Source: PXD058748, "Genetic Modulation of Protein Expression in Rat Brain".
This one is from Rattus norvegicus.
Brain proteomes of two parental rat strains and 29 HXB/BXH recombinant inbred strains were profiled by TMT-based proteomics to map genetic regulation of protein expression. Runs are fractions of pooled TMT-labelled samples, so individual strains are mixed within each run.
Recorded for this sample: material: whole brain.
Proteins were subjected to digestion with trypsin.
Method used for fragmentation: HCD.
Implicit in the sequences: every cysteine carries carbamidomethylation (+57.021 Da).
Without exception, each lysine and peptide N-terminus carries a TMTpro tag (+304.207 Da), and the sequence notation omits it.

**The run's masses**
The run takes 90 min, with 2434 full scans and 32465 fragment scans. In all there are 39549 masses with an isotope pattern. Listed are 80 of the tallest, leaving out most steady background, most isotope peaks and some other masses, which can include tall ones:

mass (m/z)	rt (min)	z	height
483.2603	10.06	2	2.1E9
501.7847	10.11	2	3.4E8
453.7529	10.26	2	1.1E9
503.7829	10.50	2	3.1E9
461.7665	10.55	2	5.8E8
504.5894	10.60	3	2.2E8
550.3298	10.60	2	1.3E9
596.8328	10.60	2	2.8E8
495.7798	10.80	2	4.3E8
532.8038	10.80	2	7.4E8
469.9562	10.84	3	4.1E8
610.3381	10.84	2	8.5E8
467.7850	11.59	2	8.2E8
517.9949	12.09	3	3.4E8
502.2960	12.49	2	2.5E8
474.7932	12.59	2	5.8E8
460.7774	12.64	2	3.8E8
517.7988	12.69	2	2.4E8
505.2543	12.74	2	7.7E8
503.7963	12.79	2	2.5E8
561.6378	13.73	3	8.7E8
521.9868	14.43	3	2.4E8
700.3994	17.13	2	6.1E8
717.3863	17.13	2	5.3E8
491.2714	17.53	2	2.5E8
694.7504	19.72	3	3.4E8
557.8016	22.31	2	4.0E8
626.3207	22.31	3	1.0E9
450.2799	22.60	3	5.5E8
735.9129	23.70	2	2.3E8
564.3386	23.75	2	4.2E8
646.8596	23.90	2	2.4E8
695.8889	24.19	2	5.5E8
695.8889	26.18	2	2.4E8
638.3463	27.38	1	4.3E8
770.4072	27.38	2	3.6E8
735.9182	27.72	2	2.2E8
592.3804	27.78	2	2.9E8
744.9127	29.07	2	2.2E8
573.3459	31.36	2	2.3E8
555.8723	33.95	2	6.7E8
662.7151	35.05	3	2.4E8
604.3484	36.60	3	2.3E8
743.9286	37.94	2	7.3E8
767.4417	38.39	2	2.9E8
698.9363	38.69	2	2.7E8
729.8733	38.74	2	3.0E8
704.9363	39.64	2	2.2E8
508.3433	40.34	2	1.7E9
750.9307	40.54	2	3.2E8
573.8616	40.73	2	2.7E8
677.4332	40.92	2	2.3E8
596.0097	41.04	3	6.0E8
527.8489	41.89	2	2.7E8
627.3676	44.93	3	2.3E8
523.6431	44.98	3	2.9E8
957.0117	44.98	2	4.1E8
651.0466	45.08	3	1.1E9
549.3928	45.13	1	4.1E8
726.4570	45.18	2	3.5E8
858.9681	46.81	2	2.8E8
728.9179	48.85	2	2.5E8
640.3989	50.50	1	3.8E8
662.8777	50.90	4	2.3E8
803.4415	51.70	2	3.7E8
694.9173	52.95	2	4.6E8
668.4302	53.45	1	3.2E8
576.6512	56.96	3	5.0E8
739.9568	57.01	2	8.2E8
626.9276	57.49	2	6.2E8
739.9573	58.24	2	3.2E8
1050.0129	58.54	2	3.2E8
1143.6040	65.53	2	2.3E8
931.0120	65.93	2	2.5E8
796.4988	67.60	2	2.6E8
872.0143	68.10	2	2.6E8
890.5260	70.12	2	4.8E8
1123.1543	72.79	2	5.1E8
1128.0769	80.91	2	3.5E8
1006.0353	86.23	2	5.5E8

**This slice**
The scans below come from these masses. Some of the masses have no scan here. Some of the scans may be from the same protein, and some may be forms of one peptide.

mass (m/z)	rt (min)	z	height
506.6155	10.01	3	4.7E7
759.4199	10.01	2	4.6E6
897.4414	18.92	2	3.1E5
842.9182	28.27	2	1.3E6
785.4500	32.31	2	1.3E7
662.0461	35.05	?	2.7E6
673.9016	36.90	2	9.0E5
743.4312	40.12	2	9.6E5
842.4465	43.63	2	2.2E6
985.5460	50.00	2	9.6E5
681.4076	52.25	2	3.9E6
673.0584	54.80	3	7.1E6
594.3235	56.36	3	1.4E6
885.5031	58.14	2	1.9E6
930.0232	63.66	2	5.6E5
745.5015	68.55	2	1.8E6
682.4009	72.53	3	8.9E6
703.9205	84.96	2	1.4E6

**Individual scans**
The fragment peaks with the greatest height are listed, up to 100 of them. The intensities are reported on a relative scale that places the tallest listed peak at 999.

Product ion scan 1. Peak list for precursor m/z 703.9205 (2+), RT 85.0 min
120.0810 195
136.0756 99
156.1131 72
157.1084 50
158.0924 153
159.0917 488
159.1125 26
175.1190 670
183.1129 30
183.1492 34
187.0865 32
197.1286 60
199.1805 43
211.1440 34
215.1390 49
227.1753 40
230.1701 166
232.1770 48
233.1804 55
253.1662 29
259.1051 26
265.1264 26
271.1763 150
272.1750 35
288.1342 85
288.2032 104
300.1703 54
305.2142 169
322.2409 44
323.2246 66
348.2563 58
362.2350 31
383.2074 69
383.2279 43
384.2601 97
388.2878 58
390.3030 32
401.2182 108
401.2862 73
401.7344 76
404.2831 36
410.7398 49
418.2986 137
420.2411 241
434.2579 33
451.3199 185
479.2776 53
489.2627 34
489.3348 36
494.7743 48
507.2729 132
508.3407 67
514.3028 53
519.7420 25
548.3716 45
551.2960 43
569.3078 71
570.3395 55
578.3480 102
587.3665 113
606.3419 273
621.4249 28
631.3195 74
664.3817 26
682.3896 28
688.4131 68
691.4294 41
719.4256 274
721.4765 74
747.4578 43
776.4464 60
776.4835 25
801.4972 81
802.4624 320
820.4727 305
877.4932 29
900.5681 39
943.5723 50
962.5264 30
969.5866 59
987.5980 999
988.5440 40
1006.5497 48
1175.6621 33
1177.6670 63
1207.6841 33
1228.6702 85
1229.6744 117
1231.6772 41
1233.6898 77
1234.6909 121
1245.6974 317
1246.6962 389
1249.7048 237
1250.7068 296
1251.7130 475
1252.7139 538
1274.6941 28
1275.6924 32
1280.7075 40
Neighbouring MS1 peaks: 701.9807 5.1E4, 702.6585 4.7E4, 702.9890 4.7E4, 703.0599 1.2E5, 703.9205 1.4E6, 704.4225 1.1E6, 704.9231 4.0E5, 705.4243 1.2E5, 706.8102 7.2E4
Marked peaks: {"175.1190": "y1", "288.2032": "y2", "401.2862": "y3", "587.3665": "y4", "688.4131": "y5", "801.4972": "y6", "900.5681": "y7", "987.5980": "y8", "420.2411": "b1", "507.2729": "b2", "606.3419": "b3", "719.4256": "b4", "820.4727": "b5", "1006.5497": "b6", "157.1084": "y1-H2O", "158.0924": "y1-NH3", "271.1763": "y2-NH3", "384.2601": "y3-NH3", "570.3395": "y4-NH3", "969.5866": "y8-H2O", "489.2627": "b2-H2O", "802.4624": "b5-H2O", "988.5440": "b6-H2O", "479.2776": "a2", "578.3480": "a3", "691.4294": "a4", "197.1286": "int. LT-H2O", "199.1805": "int. LL-CO", "215.1390": "int. LT", "227.1753": "int. LL", "272.1750": "int. WL-CO", "288.1342": "int. TW", "300.1703": "int. WL", "383.2074": "int. LTW-H2O", "401.2182": "int. LTW", "514.3028": "int. LTWL", "159.0917": "immonium W", "305.2142": "whole tag"}
Likeliest peptide: DSVLTWLLR [0.99]
Protein: Kinesin-like protein KIF1A (Kif1a, F1M4A4) (or a close relative)

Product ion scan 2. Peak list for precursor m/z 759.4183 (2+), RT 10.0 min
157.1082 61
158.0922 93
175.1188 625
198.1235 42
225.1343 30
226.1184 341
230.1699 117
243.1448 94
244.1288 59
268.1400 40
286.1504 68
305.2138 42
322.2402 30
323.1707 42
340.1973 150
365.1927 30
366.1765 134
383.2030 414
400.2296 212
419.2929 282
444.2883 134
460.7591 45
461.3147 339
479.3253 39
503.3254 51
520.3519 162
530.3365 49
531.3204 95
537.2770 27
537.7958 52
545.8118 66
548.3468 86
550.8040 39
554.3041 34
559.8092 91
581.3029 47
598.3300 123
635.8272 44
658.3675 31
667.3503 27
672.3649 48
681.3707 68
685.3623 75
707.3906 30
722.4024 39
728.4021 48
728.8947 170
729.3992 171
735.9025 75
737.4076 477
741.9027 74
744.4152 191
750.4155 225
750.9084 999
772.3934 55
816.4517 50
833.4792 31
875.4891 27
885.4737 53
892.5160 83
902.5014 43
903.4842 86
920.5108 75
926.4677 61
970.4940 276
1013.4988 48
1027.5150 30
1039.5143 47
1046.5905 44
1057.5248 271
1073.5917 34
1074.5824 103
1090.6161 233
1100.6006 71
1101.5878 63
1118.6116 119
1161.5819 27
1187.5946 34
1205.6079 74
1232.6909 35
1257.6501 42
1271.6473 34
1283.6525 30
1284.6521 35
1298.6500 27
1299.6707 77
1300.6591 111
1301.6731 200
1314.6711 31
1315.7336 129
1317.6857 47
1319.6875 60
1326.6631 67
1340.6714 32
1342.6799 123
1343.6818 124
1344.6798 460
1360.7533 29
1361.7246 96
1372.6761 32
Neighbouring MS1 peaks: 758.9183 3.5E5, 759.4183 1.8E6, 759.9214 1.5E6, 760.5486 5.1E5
Marked peaks: {"175.1188": "y1", "400.2296": "y3", "598.3300": "y5", "685.3623": "y6", "772.3934": "y7", "970.4940": "y9", "1057.5248": "y10", "461.3147": "b1", "548.3468": "b2", "833.4792": "b5", "920.5108": "b6", "460.7591": "b6^2+", "1118.6116": "b8", "559.8092": "b8^2+", "672.3649": "b10^2+", "157.1082": "y1-H2O", "158.0922": "y1-NH3", "286.1504": "y2-NH3", "383.2030": "y3-NH3", "581.3029": "y5-NH3", "667.3503": "y6-H2O", "1039.5143": "y10-H2O", "530.3365": "b2-H2O", "531.3204": "b2-NH3", "816.4517": "b5-NH3", "902.5014": "b6-H2O", "903.4842": "b6-NH3", "1100.6006": "b8-H2O", "1101.5878": "b8-NH3", "550.8040": "b8-H2O^2+", "520.3519": "a2", "892.5160": "a6", "1090.6161": "a8", "750.4155": "precursor-H2O^2+", "750.9084": "precursor-NH3^2+", "198.1235": "int. PQ-CO", "226.1184": "int. PQ", "305.2138": "whole tag"}
Likeliest peptide: RSPTSSPTPQR [0.99]
Protein: Dynamin-1 (Dnm1, P21575)

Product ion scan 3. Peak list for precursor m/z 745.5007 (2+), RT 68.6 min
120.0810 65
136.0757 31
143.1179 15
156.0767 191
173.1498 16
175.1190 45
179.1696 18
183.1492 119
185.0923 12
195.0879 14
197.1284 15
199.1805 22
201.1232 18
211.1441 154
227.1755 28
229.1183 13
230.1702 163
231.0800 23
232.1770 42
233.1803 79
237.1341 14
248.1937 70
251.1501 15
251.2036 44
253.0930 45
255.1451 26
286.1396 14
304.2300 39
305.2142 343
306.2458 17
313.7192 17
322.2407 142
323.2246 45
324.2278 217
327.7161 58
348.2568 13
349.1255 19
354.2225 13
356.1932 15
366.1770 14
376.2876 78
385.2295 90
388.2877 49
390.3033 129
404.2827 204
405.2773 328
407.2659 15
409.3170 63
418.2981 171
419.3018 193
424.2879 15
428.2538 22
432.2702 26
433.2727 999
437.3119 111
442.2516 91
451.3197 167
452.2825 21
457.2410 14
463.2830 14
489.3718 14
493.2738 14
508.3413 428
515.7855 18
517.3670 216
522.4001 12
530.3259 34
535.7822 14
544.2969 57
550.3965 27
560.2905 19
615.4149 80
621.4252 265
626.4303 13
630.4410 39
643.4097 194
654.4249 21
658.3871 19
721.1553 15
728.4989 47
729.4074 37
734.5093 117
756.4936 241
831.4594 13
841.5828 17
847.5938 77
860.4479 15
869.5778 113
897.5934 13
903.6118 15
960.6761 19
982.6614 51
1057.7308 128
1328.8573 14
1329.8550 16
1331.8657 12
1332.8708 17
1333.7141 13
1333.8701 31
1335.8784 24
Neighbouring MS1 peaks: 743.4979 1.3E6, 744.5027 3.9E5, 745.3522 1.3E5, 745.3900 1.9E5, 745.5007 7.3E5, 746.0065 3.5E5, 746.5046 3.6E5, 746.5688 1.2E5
Marked peaks: {"451.3197": "y1", "508.3413": "y2", "621.4252": "y3", "734.5093": "y4", "847.5938": "y5", "960.6761": "y6", "1057.7308": "y7", "433.2727": "b1", "530.3259": "b2", "643.4097": "b3", "756.4936": "b4", "869.5778": "b5", "982.6614": "b6", "405.2773": "a1", "615.4149": "a3", "728.4989": "a4", "841.5828": "a5", "183.1492": "int. PL-CO", "199.1805": "int. LL-CO", "211.1441": "int. PL", "227.1755": "int. LL", "324.2278": "int. PLL", "437.3119": "int. PLLI", "550.3965": "int. PLLII", "305.2142": "whole tag"}
Likeliest peptide: QPLLIIGK [0.99]
Protein: 2-hydroxyacyl-CoA lyase 1 (Hacl1, Q8CHM7)

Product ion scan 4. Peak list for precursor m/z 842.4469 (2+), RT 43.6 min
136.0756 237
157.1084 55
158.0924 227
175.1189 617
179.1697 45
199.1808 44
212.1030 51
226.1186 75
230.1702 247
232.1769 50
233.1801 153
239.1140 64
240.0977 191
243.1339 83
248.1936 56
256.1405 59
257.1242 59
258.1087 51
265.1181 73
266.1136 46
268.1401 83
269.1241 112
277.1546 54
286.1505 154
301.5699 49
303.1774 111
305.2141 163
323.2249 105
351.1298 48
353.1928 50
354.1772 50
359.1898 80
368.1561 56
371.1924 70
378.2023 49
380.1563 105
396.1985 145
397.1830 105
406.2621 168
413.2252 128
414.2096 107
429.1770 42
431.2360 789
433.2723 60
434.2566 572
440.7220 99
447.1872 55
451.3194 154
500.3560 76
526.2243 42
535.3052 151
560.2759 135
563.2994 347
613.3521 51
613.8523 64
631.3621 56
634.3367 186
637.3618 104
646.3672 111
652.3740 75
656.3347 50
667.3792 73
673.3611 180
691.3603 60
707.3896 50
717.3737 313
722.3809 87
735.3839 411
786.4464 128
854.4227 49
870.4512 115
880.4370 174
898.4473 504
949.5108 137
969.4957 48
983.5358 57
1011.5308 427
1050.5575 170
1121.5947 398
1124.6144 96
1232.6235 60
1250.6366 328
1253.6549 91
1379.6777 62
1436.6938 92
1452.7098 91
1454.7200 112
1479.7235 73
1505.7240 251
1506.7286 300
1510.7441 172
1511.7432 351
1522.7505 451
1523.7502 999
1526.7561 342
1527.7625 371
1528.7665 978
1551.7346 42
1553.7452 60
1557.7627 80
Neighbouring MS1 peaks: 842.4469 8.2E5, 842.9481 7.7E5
Marked peaks: {"175.1189": "y1", "303.1774": "y2", "431.2360": "y3", "560.2759": "y4", "673.3611": "y5", "786.4464": "y6", "949.5108": "y7", "1050.5575": "y8", "1121.5947": "y9", "1250.6366": "y10", "434.2566": "b1", "563.2994": "b2", "634.3367": "b3", "735.3839": "b4", "898.4473": "b5", "1011.5308": "b6", "1124.6144": "b7", "1253.6549": "b8", "157.1084": "y1-H2O", "158.0924": "y1-NH3", "286.1505": "y2-NH3", "413.2252": "y3-H2O", "414.2096": "y3-NH3", "656.3347": "y5-NH3", "1232.6235": "y10-H2O", "717.3737": "b4-H2O", "880.4370": "b5-H2O", "406.2621": "a1", "535.3052": "a2", "707.3896": "a4", "870.4512": "a5", "983.5358": "a6", "240.0977": "int. EQ-H2O", "243.1339": "int. LE", "257.1242": "int. QQ", "258.1087": "int. EQ", "265.1181": "int. TY", "277.1546": "int. YL", "371.1924": "int. LEQ", "378.2023": "int. TYL", "136.0756": "immonium Y", "305.2141": "whole tag"}
Likeliest peptide: EEATYLLEQQR [0.99]
Protein: Kinesin-like protein KIF1A (Kif1a, F1M4A4)

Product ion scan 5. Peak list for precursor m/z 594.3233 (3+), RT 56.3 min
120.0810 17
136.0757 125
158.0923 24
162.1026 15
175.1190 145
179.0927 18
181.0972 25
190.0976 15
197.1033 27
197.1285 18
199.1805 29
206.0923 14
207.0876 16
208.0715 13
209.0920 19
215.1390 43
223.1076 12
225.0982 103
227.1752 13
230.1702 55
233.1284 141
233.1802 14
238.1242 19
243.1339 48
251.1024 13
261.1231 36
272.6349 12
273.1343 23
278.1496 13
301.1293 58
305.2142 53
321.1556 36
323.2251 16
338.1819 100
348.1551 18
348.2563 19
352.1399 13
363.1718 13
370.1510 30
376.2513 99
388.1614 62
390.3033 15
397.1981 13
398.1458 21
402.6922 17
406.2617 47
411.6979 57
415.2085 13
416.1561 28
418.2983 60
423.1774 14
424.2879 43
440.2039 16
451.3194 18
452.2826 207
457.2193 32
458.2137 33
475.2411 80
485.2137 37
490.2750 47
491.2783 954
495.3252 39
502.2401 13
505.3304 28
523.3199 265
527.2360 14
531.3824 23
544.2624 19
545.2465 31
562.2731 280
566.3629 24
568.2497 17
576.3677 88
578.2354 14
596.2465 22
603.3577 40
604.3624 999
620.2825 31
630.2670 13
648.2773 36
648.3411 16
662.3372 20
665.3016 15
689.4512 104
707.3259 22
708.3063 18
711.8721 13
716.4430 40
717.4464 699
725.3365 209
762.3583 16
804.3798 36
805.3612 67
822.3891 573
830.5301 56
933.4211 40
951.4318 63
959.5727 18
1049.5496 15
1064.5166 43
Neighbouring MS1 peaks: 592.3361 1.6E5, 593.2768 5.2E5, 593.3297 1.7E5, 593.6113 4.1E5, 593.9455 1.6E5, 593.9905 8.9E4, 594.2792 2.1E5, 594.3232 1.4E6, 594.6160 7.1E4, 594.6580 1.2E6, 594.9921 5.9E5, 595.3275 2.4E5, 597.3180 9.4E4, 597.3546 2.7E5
Marked peaks: {"175.1190": "y1", "338.1819": "y2", "475.2411": "y3", "238.1242": "y3^2+", "562.2731": "y4", "725.3365": "y5", "363.1718": "y5^2+", "822.3891": "y6", "411.6979": "y6^2+", "951.4318": "y7", "1064.5166": "y8", "376.2513": "b1", "491.2783": "b2", "604.3624": "b3", "717.4464": "b4", "830.5301": "b5", "959.5727": "b6", "158.0923": "y1-NH3", "321.1556": "y2-NH3", "458.2137": "y3-NH3", "544.2624": "y4-H2O", "545.2465": "y4-NH3", "272.6349": "y4-H2O^2+", "707.3259": "y5-H2O", "708.3063": "y5-NH3", "804.3798": "y6-H2O", "805.3612": "y6-NH3", "402.6922": "y6-H2O^2+", "933.4211": "y7-H2O", "348.2563": "a1", "576.3677": "a3", "689.4512": "a4", "197.1033": "int. SH-CO", "199.1805": "int. LL-CO", "207.0876": "int. SH-H2O", "215.1390": "int. LE-CO", "223.1076": "int. YS-CO", "225.0982": "int. SH", "227.1752": "int. LL", "233.1284": "int. PY-CO", "243.1339": "int. LE", "251.1024": "int. YS", "261.1231": "int. PY", "273.1343": "int. HY-CO", "301.1293": "int. HY", "348.1551": "int. PYS", "370.1510": "int. YSH-H2O", "388.1614": "int. YSH", "485.2137": "int. PYSH", "648.2773": "int. PYSHY", "136.0757": "immonium Y", "305.2142": "whole tag"}
Likeliest peptide: ADLLLEPYSHYR [0.99]
Protein: Myosin heavy chain 14 (Myh14, A0A8I6A9A3)

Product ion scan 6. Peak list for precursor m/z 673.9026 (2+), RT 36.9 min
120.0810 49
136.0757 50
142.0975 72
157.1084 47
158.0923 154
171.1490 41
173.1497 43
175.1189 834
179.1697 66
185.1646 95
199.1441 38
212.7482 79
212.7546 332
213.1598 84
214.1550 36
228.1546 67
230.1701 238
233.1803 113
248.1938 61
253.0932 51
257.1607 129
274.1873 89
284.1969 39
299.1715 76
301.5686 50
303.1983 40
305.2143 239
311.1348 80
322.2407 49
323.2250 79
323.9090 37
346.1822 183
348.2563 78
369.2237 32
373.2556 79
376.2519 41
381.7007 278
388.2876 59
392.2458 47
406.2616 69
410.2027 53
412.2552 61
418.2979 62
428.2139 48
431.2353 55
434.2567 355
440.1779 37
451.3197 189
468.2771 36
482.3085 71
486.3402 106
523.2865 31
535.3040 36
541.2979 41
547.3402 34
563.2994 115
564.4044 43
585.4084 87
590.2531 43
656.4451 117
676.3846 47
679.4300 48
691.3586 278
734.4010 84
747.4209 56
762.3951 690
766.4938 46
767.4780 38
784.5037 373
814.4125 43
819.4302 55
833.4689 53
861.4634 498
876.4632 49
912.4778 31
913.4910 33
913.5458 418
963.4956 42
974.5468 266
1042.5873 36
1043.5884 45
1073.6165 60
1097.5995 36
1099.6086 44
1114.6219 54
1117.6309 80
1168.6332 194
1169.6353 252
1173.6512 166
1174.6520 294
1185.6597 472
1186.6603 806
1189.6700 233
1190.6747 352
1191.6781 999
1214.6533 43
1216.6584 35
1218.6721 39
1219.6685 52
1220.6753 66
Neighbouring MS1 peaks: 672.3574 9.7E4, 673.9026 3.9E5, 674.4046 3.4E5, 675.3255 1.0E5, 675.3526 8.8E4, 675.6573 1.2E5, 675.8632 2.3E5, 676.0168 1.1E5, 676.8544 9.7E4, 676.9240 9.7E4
Marked peaks: {"175.1189": "y1", "274.1873": "y2", "373.2556": "y3", "486.3402": "y4", "585.4084": "y5", "656.4451": "y6", "784.5037": "y7", "913.5458": "y8", "434.2567": "b1", "563.2994": "b2", "691.3586": "b3", "762.3951": "b4", "861.4634": "b5", "974.5468": "b6", "1073.6165": "b7", "157.1084": "y1-H2O", "158.0923": "y1-NH3", "257.1607": "y2-NH3", "767.4780": "y7-NH3", "406.2616": "a1", "535.3040": "a2", "734.4010": "a4", "833.4689": "a5", "284.1969": "int. AVL", "299.1715": "int. QAV", "412.2552": "int. QAVL", "428.2139": "int. EQAV", "305.2143": "whole tag"}
Likeliest peptide: EEQAVLVVR [0.99]
Protein: Growth arrest-specific 2 like 1 (Predicted), isoform CRA_b (Gas2l1, A6IKK5)

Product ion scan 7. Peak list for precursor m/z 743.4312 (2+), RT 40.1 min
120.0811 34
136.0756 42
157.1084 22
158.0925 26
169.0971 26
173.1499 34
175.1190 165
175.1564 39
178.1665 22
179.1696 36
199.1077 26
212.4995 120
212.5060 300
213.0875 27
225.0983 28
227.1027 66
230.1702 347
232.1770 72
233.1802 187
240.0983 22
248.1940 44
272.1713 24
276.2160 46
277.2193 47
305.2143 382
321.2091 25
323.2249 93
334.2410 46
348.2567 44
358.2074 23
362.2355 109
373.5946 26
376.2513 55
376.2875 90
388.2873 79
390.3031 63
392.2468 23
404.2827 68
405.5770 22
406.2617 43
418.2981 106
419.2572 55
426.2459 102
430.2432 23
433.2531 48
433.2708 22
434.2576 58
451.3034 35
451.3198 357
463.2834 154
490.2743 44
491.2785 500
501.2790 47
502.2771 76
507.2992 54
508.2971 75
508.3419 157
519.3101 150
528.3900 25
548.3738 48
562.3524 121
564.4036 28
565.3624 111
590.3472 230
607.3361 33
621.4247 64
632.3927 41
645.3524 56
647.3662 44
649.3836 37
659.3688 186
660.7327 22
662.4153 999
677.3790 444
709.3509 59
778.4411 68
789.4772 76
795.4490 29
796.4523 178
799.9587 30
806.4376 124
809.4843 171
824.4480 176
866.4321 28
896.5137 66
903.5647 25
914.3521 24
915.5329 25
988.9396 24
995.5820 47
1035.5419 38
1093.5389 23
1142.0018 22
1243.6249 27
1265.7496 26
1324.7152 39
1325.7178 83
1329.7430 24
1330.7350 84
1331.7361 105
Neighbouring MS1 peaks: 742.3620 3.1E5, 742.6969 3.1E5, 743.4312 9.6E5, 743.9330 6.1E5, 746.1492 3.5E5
Marked peaks: {"451.3198": "y1", "508.3419": "y2", "565.3624": "y3", "662.4153": "y4", "809.4843": "y5", "896.5137": "y6", "995.5820": "y7", "362.2355": "b1", "491.2785": "b2", "590.3472": "b3", "677.3790": "b4", "824.4480": "b5", "1035.5419": "b8", "659.3688": "b4-H2O", "806.4376": "b5-H2O", "334.2410": "a1", "463.2834": "a2", "562.3524": "a3", "649.3836": "a4", "796.4523": "a5", "120.0811": "immonium F", "305.2143": "whole tag"}
Likeliest peptide: GEVSFPGGK [0.99]
Protein: Nudix hydrolase 8 (Nudt8, A0ABK0LSJ3)

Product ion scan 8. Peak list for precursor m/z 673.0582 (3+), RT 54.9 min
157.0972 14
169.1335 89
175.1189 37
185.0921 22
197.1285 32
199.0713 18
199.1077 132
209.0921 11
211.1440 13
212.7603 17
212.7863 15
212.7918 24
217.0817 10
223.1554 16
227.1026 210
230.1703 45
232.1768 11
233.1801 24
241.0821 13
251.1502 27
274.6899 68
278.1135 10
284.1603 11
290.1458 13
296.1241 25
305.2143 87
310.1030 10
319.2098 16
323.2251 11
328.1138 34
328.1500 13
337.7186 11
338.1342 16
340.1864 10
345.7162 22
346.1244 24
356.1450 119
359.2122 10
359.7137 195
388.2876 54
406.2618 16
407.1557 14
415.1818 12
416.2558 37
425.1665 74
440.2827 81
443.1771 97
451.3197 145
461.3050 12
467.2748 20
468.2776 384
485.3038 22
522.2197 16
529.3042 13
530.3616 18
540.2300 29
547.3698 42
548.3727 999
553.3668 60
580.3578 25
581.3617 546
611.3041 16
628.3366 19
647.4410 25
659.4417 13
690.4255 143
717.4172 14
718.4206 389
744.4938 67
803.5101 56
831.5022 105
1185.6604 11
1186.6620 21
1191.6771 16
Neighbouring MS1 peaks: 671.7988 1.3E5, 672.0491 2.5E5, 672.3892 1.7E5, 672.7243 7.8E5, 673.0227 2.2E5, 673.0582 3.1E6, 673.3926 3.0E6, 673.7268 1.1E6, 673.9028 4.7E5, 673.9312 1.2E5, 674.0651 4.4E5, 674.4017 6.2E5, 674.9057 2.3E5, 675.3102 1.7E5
Marked peaks: {"451.3197": "y1", "548.3727": "y2", "274.6899": "y2^2+", "647.4410": "y3", "744.4938": "y4", "468.2776": "b1", "581.3617": "b2", "718.4206": "b3", "359.7137": "b3^2+", "831.5022": "b4", "416.2558": "b4^2+", "529.3042": "b6^2+", "530.3616": "y2-H2O", "628.3366": "b8-H2O^2+", "440.2827": "a1", "553.3668": "a2", "690.4255": "a3", "803.5101": "a4", "157.0972": "int. SP-CO", "169.1335": "int. PV-CO", "185.0921": "int. SP", "197.1285": "int. PV", "199.0713": "int. ES-H2O", "199.1077": "int. PE-CO", "209.0921": "int. PE-H2O", "211.1440": "int. LP", "217.0817": "int. ES", "223.1554": "int. IH-CO", "227.1026": "int. PE", "251.1502": "int. IH", "284.1603": "int. SPV", "328.1138": "int. EES-H2O", "338.1342": "int. PEE-H2O", "340.1864": "int. LPE", "346.1244": "int. EES", "356.1450": "int. PEE", "443.1771": "int. PEES", "540.2300": "int. PEESP", "305.2143": "whole tag"}
Likeliest peptide: YIHLPEESPVPK [0.99]
Protein: Isoform L of Band 4.1-like protein 1 (Epb41l1, Q9WTP0-2) (or a close relative)

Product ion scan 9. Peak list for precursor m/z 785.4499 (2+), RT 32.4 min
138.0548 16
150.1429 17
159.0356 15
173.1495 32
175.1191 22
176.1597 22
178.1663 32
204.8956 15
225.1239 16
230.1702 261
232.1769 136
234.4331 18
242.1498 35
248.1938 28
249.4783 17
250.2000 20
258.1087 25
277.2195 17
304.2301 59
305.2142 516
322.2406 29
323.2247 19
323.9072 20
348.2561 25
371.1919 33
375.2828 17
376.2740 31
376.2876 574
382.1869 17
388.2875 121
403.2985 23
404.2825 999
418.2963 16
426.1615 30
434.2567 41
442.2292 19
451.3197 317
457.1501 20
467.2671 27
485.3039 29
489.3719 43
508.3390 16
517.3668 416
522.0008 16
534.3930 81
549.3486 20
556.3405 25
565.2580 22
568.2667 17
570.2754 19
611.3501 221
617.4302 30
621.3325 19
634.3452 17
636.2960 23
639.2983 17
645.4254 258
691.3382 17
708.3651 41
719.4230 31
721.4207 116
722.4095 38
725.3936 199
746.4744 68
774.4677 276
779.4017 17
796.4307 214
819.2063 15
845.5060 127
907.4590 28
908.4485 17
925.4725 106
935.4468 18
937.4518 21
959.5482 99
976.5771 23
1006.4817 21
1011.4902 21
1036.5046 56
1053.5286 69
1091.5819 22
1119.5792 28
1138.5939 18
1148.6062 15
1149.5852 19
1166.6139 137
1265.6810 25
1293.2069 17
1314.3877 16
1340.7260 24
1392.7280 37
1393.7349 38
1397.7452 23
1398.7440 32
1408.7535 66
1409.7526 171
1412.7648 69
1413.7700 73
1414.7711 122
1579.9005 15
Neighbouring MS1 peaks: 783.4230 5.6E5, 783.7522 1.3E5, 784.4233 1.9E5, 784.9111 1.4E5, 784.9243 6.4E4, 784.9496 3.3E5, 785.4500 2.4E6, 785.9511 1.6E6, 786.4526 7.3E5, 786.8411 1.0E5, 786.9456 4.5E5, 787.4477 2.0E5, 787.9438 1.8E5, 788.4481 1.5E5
Marked peaks: {"451.3197": "y1", "611.3501": "y2", "725.3936": "y3", "796.4307": "y4", "925.4725": "y5", "1053.5286": "y6", "1166.6139": "y7", "404.2825": "b1", "517.3668": "b2", "645.4254": "b3", "774.4677": "b4", "845.5060": "b5", "959.5482": "b6", "1119.5792": "b7", "708.3651": "y3-NH3", "779.4017": "y4-NH3", "907.4590": "y5-H2O", "908.4485": "y5-NH3", "1036.5046": "y6-NH3", "1148.6062": "y7-H2O", "1149.5852": "y7-NH3", "376.2876": "a1", "489.3719": "a2", "617.4302": "a3", "746.4744": "a4", "1091.5819": "a7", "242.1498": "int. LQ", "258.1087": "int. QE", "371.1919": "int. LQE", "442.2292": "int. LQEA", "305.2142": "whole tag"}
Likeliest peptide: VLQEANCK [0.99]
Protein: Coronin (Coro2b, F1LMV9)

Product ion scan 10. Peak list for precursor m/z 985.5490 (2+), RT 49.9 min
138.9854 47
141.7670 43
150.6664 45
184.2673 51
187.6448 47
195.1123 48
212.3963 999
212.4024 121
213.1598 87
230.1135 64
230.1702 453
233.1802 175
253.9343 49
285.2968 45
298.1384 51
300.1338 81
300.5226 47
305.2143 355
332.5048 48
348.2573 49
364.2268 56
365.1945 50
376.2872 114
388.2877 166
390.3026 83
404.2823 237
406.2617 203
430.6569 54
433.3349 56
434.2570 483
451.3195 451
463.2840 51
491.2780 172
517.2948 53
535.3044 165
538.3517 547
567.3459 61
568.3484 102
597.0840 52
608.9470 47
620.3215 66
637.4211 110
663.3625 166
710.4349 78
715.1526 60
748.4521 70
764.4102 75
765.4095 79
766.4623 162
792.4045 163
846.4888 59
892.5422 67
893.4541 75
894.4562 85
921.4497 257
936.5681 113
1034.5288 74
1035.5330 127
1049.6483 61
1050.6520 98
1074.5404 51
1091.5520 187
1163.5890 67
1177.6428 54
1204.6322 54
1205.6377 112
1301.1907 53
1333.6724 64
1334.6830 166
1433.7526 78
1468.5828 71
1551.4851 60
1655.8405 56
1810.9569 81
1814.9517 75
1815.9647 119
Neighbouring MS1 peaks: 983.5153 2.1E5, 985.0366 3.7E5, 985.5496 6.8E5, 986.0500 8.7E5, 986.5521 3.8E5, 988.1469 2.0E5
Marked peaks: {"451.3195": "y1", "538.3517": "y2", "637.4211": "y3", "766.4623": "y4", "936.5681": "y6", "1049.6483": "y7", "434.2570": "b1", "535.3044": "b2", "663.3625": "b3", "792.4045": "b4", "921.4497": "b5", "1034.5288": "b6", "1091.5520": "b7", "1204.6322": "b8", "1333.6724": "b9", "748.4521": "y4-H2O", "517.2948": "b2-H2O", "406.2617": "a1", "764.4102": "a4", "893.4541": "a5", "305.2143": "whole tag", "894.4562": "a5 iso1"}
Likeliest peptide: ETQEELGLEVSK [0.99]
Protein: Nudix hydrolase 8 (Nudt8, A0ABK0LSJ3)

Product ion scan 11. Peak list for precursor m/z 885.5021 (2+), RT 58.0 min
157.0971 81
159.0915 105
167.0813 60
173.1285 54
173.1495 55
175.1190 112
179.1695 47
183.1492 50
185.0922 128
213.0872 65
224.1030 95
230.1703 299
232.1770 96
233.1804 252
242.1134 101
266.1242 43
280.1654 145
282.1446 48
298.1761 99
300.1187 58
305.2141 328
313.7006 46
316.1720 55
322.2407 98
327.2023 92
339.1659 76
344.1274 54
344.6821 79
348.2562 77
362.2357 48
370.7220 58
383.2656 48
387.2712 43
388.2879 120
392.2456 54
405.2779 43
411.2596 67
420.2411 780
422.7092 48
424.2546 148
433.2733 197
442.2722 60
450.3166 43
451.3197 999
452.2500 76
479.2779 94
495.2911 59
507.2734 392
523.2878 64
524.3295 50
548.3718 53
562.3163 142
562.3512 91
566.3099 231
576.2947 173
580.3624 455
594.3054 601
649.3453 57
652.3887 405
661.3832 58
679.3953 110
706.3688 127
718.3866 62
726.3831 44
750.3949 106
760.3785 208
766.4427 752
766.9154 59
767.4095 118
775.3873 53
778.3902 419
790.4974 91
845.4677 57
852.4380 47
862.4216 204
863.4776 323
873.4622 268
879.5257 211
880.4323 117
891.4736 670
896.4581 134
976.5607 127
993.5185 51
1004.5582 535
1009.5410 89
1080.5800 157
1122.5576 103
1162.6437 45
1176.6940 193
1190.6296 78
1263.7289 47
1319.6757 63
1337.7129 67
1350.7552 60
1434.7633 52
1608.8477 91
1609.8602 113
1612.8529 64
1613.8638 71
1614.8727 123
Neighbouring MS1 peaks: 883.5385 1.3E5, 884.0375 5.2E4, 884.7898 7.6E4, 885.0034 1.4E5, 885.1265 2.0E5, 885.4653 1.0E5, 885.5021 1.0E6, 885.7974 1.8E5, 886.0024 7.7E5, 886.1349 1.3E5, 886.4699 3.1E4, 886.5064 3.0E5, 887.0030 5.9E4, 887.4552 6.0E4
Marked peaks: {"451.3197": "y1", "580.3624": "y2", "766.4427": "y3", "879.5257": "y4", "1176.6940": "y7", "1263.7289": "y8", "1350.7552": "y9", "420.2411": "b1", "507.2734": "b2", "594.3054": "b3", "778.3902": "b5", "891.4736": "b6", "1004.5582": "b7", "1190.6296": "b8", "1319.6757": "b9", "562.3512": "y2-H2O", "576.2947": "b3-H2O", "760.3785": "b5-H2O", "873.4622": "b6-H2O", "392.2456": "a1", "479.2779": "a2", "566.3099": "a3", "750.3949": "a5", "863.4776": "a6", "976.5607": "a7", "1162.6437": "a8", "157.0971": "int. SP-CO", "167.0813": "int. SP-H2O", "185.0922": "int. SP", "280.1654": "int. PSL-H2O", "298.1761": "int. PSL", "411.2596": "int. PSLI", "726.3831": "int. PSLIWE", "159.0915": "immonium W", "305.2141": "whole tag"}
Likeliest peptide: DSSPSLIWEK [0.99]
Protein: Formin 2 (Fmn2, A0A8I6AUE2)

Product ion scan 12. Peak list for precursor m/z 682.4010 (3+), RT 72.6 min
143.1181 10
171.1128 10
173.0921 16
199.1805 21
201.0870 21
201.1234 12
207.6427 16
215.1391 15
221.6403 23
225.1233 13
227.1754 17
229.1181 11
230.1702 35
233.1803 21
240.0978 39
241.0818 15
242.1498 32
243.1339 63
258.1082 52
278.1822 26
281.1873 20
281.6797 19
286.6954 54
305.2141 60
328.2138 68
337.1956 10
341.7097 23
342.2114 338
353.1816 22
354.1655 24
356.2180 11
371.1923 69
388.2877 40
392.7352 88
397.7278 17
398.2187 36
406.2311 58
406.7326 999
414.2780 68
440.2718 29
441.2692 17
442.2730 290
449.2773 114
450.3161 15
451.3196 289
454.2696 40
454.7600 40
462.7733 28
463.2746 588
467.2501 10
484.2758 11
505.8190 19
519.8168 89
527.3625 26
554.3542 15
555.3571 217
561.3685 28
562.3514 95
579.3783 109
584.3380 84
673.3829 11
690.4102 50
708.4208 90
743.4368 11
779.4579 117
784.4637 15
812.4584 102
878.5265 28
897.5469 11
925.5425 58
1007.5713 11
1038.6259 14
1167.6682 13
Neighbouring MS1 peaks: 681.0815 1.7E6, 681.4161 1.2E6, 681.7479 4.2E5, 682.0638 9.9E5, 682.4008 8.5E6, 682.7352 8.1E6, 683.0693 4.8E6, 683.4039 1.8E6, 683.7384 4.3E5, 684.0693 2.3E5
Marked peaks: {"451.3196": "y1", "579.3783": "y2", "708.4208": "y3", "779.4579": "y4", "878.5265": "y5", "1007.5713": "y6", "442.2730": "b1", "221.6403": "b1^2+", "555.3571": "b2", "278.1822": "b2^2+", "342.2114": "b3^2+", "812.4584": "b4", "406.7326": "b4^2+", "925.5425": "b5", "463.2746": "b5^2+", "1038.6259": "b6", "519.8168": "b6^2+", "1167.6682": "b7", "584.3380": "b7^2+", "561.3685": "y2-H2O", "562.3514": "y2-NH3", "281.6797": "y2-NH3^2+", "690.4102": "y3-H2O", "673.3829": "y9-NH3^2+", "397.7278": "b4-H2O^2+", "398.2187": "b4-NH3^2+", "454.2696": "b5-H2O^2+", "454.7600": "b5-NH3^2+", "414.2780": "a1", "527.3625": "a2", "784.4637": "a4", "897.5469": "a5", "143.1181": "int. VA-CO", "171.1128": "int. VA", "173.0921": "int. AE-CO", "199.1805": "int. LL-CO", "201.0870": "int. AE", "201.1234": "int. EV-CO", "215.1391": "int. EL-CO", "225.1233": "int. EL-H2O", "227.1754": "int. LL", "229.1181": "int. EV", "240.0978": "int. QE-H2O", "242.1498": "int. LQ", "243.1339": "int. EL", "258.1082": "int. QE", "353.1816": "int. LQE-H2O", "356.2180": "int. ELL", "371.1923": "int. LQE", "484.2758": "int. LQEL", "305.2141": "whole tag"}
Likeliest peptide: HLQELLEVAEQK [0.99]
Protein: PTPRF interacting protein alpha 4 (Ppfia4, A0A8I5ZQL8)

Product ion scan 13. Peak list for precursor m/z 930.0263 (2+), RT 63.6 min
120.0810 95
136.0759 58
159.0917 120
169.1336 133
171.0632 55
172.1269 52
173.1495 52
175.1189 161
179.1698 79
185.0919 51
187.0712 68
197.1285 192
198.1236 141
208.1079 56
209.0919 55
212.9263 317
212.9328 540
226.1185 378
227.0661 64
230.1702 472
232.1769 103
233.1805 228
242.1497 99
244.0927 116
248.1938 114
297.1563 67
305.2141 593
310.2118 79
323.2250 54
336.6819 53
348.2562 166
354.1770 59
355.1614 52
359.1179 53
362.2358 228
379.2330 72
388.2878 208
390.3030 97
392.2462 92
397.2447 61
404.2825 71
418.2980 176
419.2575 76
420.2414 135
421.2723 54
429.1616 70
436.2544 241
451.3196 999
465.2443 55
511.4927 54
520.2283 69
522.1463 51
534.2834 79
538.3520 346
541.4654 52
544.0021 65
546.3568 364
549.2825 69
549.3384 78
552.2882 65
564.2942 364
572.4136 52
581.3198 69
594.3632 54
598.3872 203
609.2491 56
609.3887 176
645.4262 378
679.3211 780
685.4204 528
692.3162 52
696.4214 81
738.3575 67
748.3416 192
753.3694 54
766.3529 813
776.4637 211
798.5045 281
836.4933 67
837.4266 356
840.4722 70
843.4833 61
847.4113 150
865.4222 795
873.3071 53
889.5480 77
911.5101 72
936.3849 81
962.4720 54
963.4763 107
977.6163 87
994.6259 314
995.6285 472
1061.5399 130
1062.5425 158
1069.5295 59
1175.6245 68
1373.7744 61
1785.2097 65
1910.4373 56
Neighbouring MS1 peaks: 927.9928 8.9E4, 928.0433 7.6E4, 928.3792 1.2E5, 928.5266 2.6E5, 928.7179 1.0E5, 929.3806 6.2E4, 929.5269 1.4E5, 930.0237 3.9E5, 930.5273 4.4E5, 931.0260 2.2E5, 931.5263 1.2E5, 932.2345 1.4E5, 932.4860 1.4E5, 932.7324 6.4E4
Marked peaks: {"451.3196": "y1", "598.3872": "y2", "685.4204": "y3", "798.5045": "y4", "994.6259": "y6", "362.2358": "b1", "564.2942": "b3", "679.3211": "b4", "766.3529": "b5", "865.4222": "b6", "962.4720": "b7", "1061.5399": "b8", "748.3416": "b5-H2O", "847.4113": "b6-H2O", "421.2723": "a2", "738.3575": "a5", "837.4266": "a6", "310.2118": "int. PVI", "397.2447": "int. PVIS", "120.0810": "immonium F", "305.2141": "whole tag", "1062.5425": "b8 iso1"}
Likeliest peptide: GSDDSVPVISFK [0.99]
Protein: Ribosomal protein S6 kinase delta-1 (Rps6kc1, A0A0G2KB60)

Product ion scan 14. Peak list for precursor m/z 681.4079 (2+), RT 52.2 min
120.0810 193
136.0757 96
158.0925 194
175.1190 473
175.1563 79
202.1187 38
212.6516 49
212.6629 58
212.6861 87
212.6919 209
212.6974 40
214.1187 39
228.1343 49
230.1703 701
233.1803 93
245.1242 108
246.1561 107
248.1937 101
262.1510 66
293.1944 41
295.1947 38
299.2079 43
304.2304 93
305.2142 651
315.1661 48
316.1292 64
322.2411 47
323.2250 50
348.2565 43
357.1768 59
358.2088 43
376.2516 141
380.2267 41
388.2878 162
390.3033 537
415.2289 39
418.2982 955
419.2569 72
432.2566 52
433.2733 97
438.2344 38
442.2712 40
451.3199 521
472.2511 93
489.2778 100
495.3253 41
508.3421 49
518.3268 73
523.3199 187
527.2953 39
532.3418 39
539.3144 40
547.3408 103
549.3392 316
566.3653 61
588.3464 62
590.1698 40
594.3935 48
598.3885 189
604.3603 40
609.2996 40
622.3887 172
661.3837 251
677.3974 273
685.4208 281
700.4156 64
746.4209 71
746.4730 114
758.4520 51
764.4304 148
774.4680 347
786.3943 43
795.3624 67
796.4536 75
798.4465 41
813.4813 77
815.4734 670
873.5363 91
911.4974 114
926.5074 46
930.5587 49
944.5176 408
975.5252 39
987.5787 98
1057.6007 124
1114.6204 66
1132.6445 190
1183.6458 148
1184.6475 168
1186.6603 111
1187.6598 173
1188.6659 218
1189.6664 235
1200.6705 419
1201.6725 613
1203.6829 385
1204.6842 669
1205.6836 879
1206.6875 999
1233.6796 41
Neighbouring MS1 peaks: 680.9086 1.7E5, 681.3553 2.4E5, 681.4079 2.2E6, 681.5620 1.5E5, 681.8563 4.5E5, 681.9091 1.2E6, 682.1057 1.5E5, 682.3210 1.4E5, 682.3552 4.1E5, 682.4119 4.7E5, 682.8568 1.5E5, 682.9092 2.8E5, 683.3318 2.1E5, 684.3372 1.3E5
Marked peaks: {"175.1190": "y1", "262.1510": "y2", "432.2566": "y4", "489.2778": "y5", "588.3464": "y6", "758.4520": "y8", "815.4734": "y9", "944.5176": "y10", "418.2982": "b1", "547.3408": "b2", "604.3603": "b3", "661.3837": "b4", "774.4680": "b5", "873.5363": "b6", "930.5587": "b7", "987.5787": "b8", "158.0925": "y1-NH3", "245.1242": "y2-NH3", "358.2088": "y3-NH3", "415.2289": "y4-NH3", "472.2511": "y5-NH3", "798.4465": "y9-NH3", "926.5074": "y10-H2O", "390.3033": "a1", "746.4730": "a5", "214.1187": "int. VGG", "228.1343": "int. GGL", "315.1661": "int. GGLS", "357.1768": "int. EGGL", "305.2142": "whole tag"}
Likeliest peptide: LEGGLVGGLSR [0.99]
Protein: Formin 2 (Fmn2, A0A8I6AUE2)

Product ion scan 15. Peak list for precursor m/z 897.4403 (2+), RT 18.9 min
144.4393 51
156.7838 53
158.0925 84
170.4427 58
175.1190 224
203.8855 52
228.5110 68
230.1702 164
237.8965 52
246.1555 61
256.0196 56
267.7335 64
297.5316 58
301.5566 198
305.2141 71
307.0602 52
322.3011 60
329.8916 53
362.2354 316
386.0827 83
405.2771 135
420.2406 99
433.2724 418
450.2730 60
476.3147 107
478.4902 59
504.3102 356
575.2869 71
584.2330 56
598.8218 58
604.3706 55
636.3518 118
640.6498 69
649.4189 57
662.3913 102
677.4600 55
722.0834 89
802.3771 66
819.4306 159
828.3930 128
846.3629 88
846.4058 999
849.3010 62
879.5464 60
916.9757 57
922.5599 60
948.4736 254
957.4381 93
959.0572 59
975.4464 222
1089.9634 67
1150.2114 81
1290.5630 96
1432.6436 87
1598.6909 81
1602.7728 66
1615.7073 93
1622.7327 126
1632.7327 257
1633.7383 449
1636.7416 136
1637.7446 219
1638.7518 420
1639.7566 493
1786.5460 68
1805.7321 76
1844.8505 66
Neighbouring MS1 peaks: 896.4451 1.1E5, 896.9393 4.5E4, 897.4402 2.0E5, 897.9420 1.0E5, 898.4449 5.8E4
Marked peaks: {"175.1190": "y1", "246.1555": "y2", "575.2869": "y6", "846.4058": "y9", "975.4464": "y10", "1290.5630": "y12", "1432.6436": "y14", "362.2354": "b1", "433.2724": "b2", "504.3102": "b3", "819.4306": "b5", "948.4736": "b6", "158.0925": "y1-NH3", "828.3930": "y9-H2O", "957.4381": "y10-H2O", "405.2771": "a2", "476.3147": "a3", "305.2141": "whole tag"}
Likeliest peptide: GAAWEEPSSGNGTAR [0.95]
Protein: Protein RCC2 (Rcc2, F1LVV4)

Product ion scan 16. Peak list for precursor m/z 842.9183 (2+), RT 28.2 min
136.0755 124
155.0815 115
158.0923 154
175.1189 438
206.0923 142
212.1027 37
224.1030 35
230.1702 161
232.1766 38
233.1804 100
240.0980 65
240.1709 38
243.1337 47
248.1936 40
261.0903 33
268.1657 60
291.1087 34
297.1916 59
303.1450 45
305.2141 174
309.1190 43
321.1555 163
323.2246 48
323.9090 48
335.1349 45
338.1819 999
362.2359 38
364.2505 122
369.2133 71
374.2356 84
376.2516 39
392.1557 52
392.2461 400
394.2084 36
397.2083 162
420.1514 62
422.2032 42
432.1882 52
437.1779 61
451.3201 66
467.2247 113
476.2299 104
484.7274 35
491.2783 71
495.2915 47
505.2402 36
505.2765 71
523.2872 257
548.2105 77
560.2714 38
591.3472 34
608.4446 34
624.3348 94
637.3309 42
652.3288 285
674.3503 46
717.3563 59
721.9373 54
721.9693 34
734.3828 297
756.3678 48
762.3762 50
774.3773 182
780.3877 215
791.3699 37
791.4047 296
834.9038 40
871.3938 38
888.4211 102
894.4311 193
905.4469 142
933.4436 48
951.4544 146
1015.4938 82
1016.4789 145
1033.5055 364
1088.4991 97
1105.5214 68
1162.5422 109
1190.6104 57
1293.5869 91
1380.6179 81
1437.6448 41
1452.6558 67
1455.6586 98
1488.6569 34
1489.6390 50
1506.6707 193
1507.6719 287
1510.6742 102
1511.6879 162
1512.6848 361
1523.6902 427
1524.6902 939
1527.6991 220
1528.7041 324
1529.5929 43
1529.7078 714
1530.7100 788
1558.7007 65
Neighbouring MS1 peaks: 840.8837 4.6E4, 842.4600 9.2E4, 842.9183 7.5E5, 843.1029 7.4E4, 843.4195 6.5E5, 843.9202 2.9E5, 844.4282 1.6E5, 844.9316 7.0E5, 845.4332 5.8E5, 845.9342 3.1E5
Marked peaks: {"175.1189": "y1", "338.1819": "y2", "467.2247": "y3", "637.3309": "y5", "734.3828": "y6", "791.4047": "y7", "905.4469": "y8", "1033.5055": "y9", "1162.5422": "y10", "1293.5869": "y11", "392.2461": "b1", "523.2872": "b2", "652.3288": "b3", "780.3877": "b4", "894.4311": "b5", "951.4544": "b6", "1105.5214": "b8", "158.0923": "y1-NH3", "321.1555": "y2-NH3", "717.3563": "y6-NH3", "774.3773": "y7-NH3", "888.4211": "y8-NH3", "1015.4938": "y9-H2O", "1016.4789": "y9-NH3", "505.2765": "b2-H2O", "762.3762": "b4-H2O", "933.4436": "b6-H2O", "1088.4991": "b8-NH3", "364.2505": "a1", "495.2915": "a2", "624.3348": "a3", "155.0815": "int. GP", "212.1027": "int. GPG", "243.1337": "int. LE", "261.0903": "int. ME", "268.1657": "int. PGL", "397.2083": "int. PGLE", "560.2714": "int. PGLEY", "136.0755": "immonium Y", "305.2141": "whole tag"}
Likeliest peptide: SMEQNGPGLEYR [0.99]
Protein: Neural cell adhesion molecule L1-like protein (Chl1, M0RC17)

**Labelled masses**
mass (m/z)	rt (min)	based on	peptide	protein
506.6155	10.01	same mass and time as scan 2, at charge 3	RSPTSSPTPQR	Dnm1
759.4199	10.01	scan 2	RSPTSSPTPQR	Dnm1
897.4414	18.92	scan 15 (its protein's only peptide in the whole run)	GAAWEEPSSGNGTAR	Rcc2 (rests on one peptide)
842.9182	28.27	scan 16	SMEQNGPGLEYR	Chl1
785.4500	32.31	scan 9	VLQEANCK	Coro2b
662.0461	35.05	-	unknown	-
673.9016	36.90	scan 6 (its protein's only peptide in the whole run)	EEQAVLVVR	Gas2l1 (rests on one peptide)
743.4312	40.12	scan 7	GEVSFPGGK	Nudt8
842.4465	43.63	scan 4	EEATYLLEQQR	Kif1a
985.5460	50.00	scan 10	ETQEELGLEVSK	Nudt8
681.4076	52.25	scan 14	LEGGLVGGLSR	Fmn2
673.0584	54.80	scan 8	YIHLPEESPVPK	Epb41l1 (or a close relative)
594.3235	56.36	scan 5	ADLLLEPYSHYR	Myh14
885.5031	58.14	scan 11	DSSPSLIWEK	Fmn2
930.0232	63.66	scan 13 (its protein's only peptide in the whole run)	GSDDSVPVISFK	Rps6kc1 (rests on one peptide)
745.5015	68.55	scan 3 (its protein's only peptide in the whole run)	QPLLIIGK	Hacl1 (rests on one peptide)
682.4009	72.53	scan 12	HLQELLEVAEQK	Ppfia4
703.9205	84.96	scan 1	DSVLTWLLR	Kif1a (or a close relative)

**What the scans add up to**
- Scans 1 and 4: 2 peptides of Kinesin-like protein KIF1A (Kif1a, F1M4A4). These scans cover residues 308-316 and 663-673 of its 1707 residues. 1 of the peptides could also come from a close relative.
- Scans 7 and 10: 2 peptides of Nudix hydrolase 8 (Nudt8, A0ABK0LSJ3). These scans cover residues 62-70 and 85-96 of its 240 residues.
- Scans 11 and 14: 2 peptides of Formin 2 (Fmn2, A0A8I6AUE2). These scans cover residues 455-465 and 1178-1187 of its 1592 residues.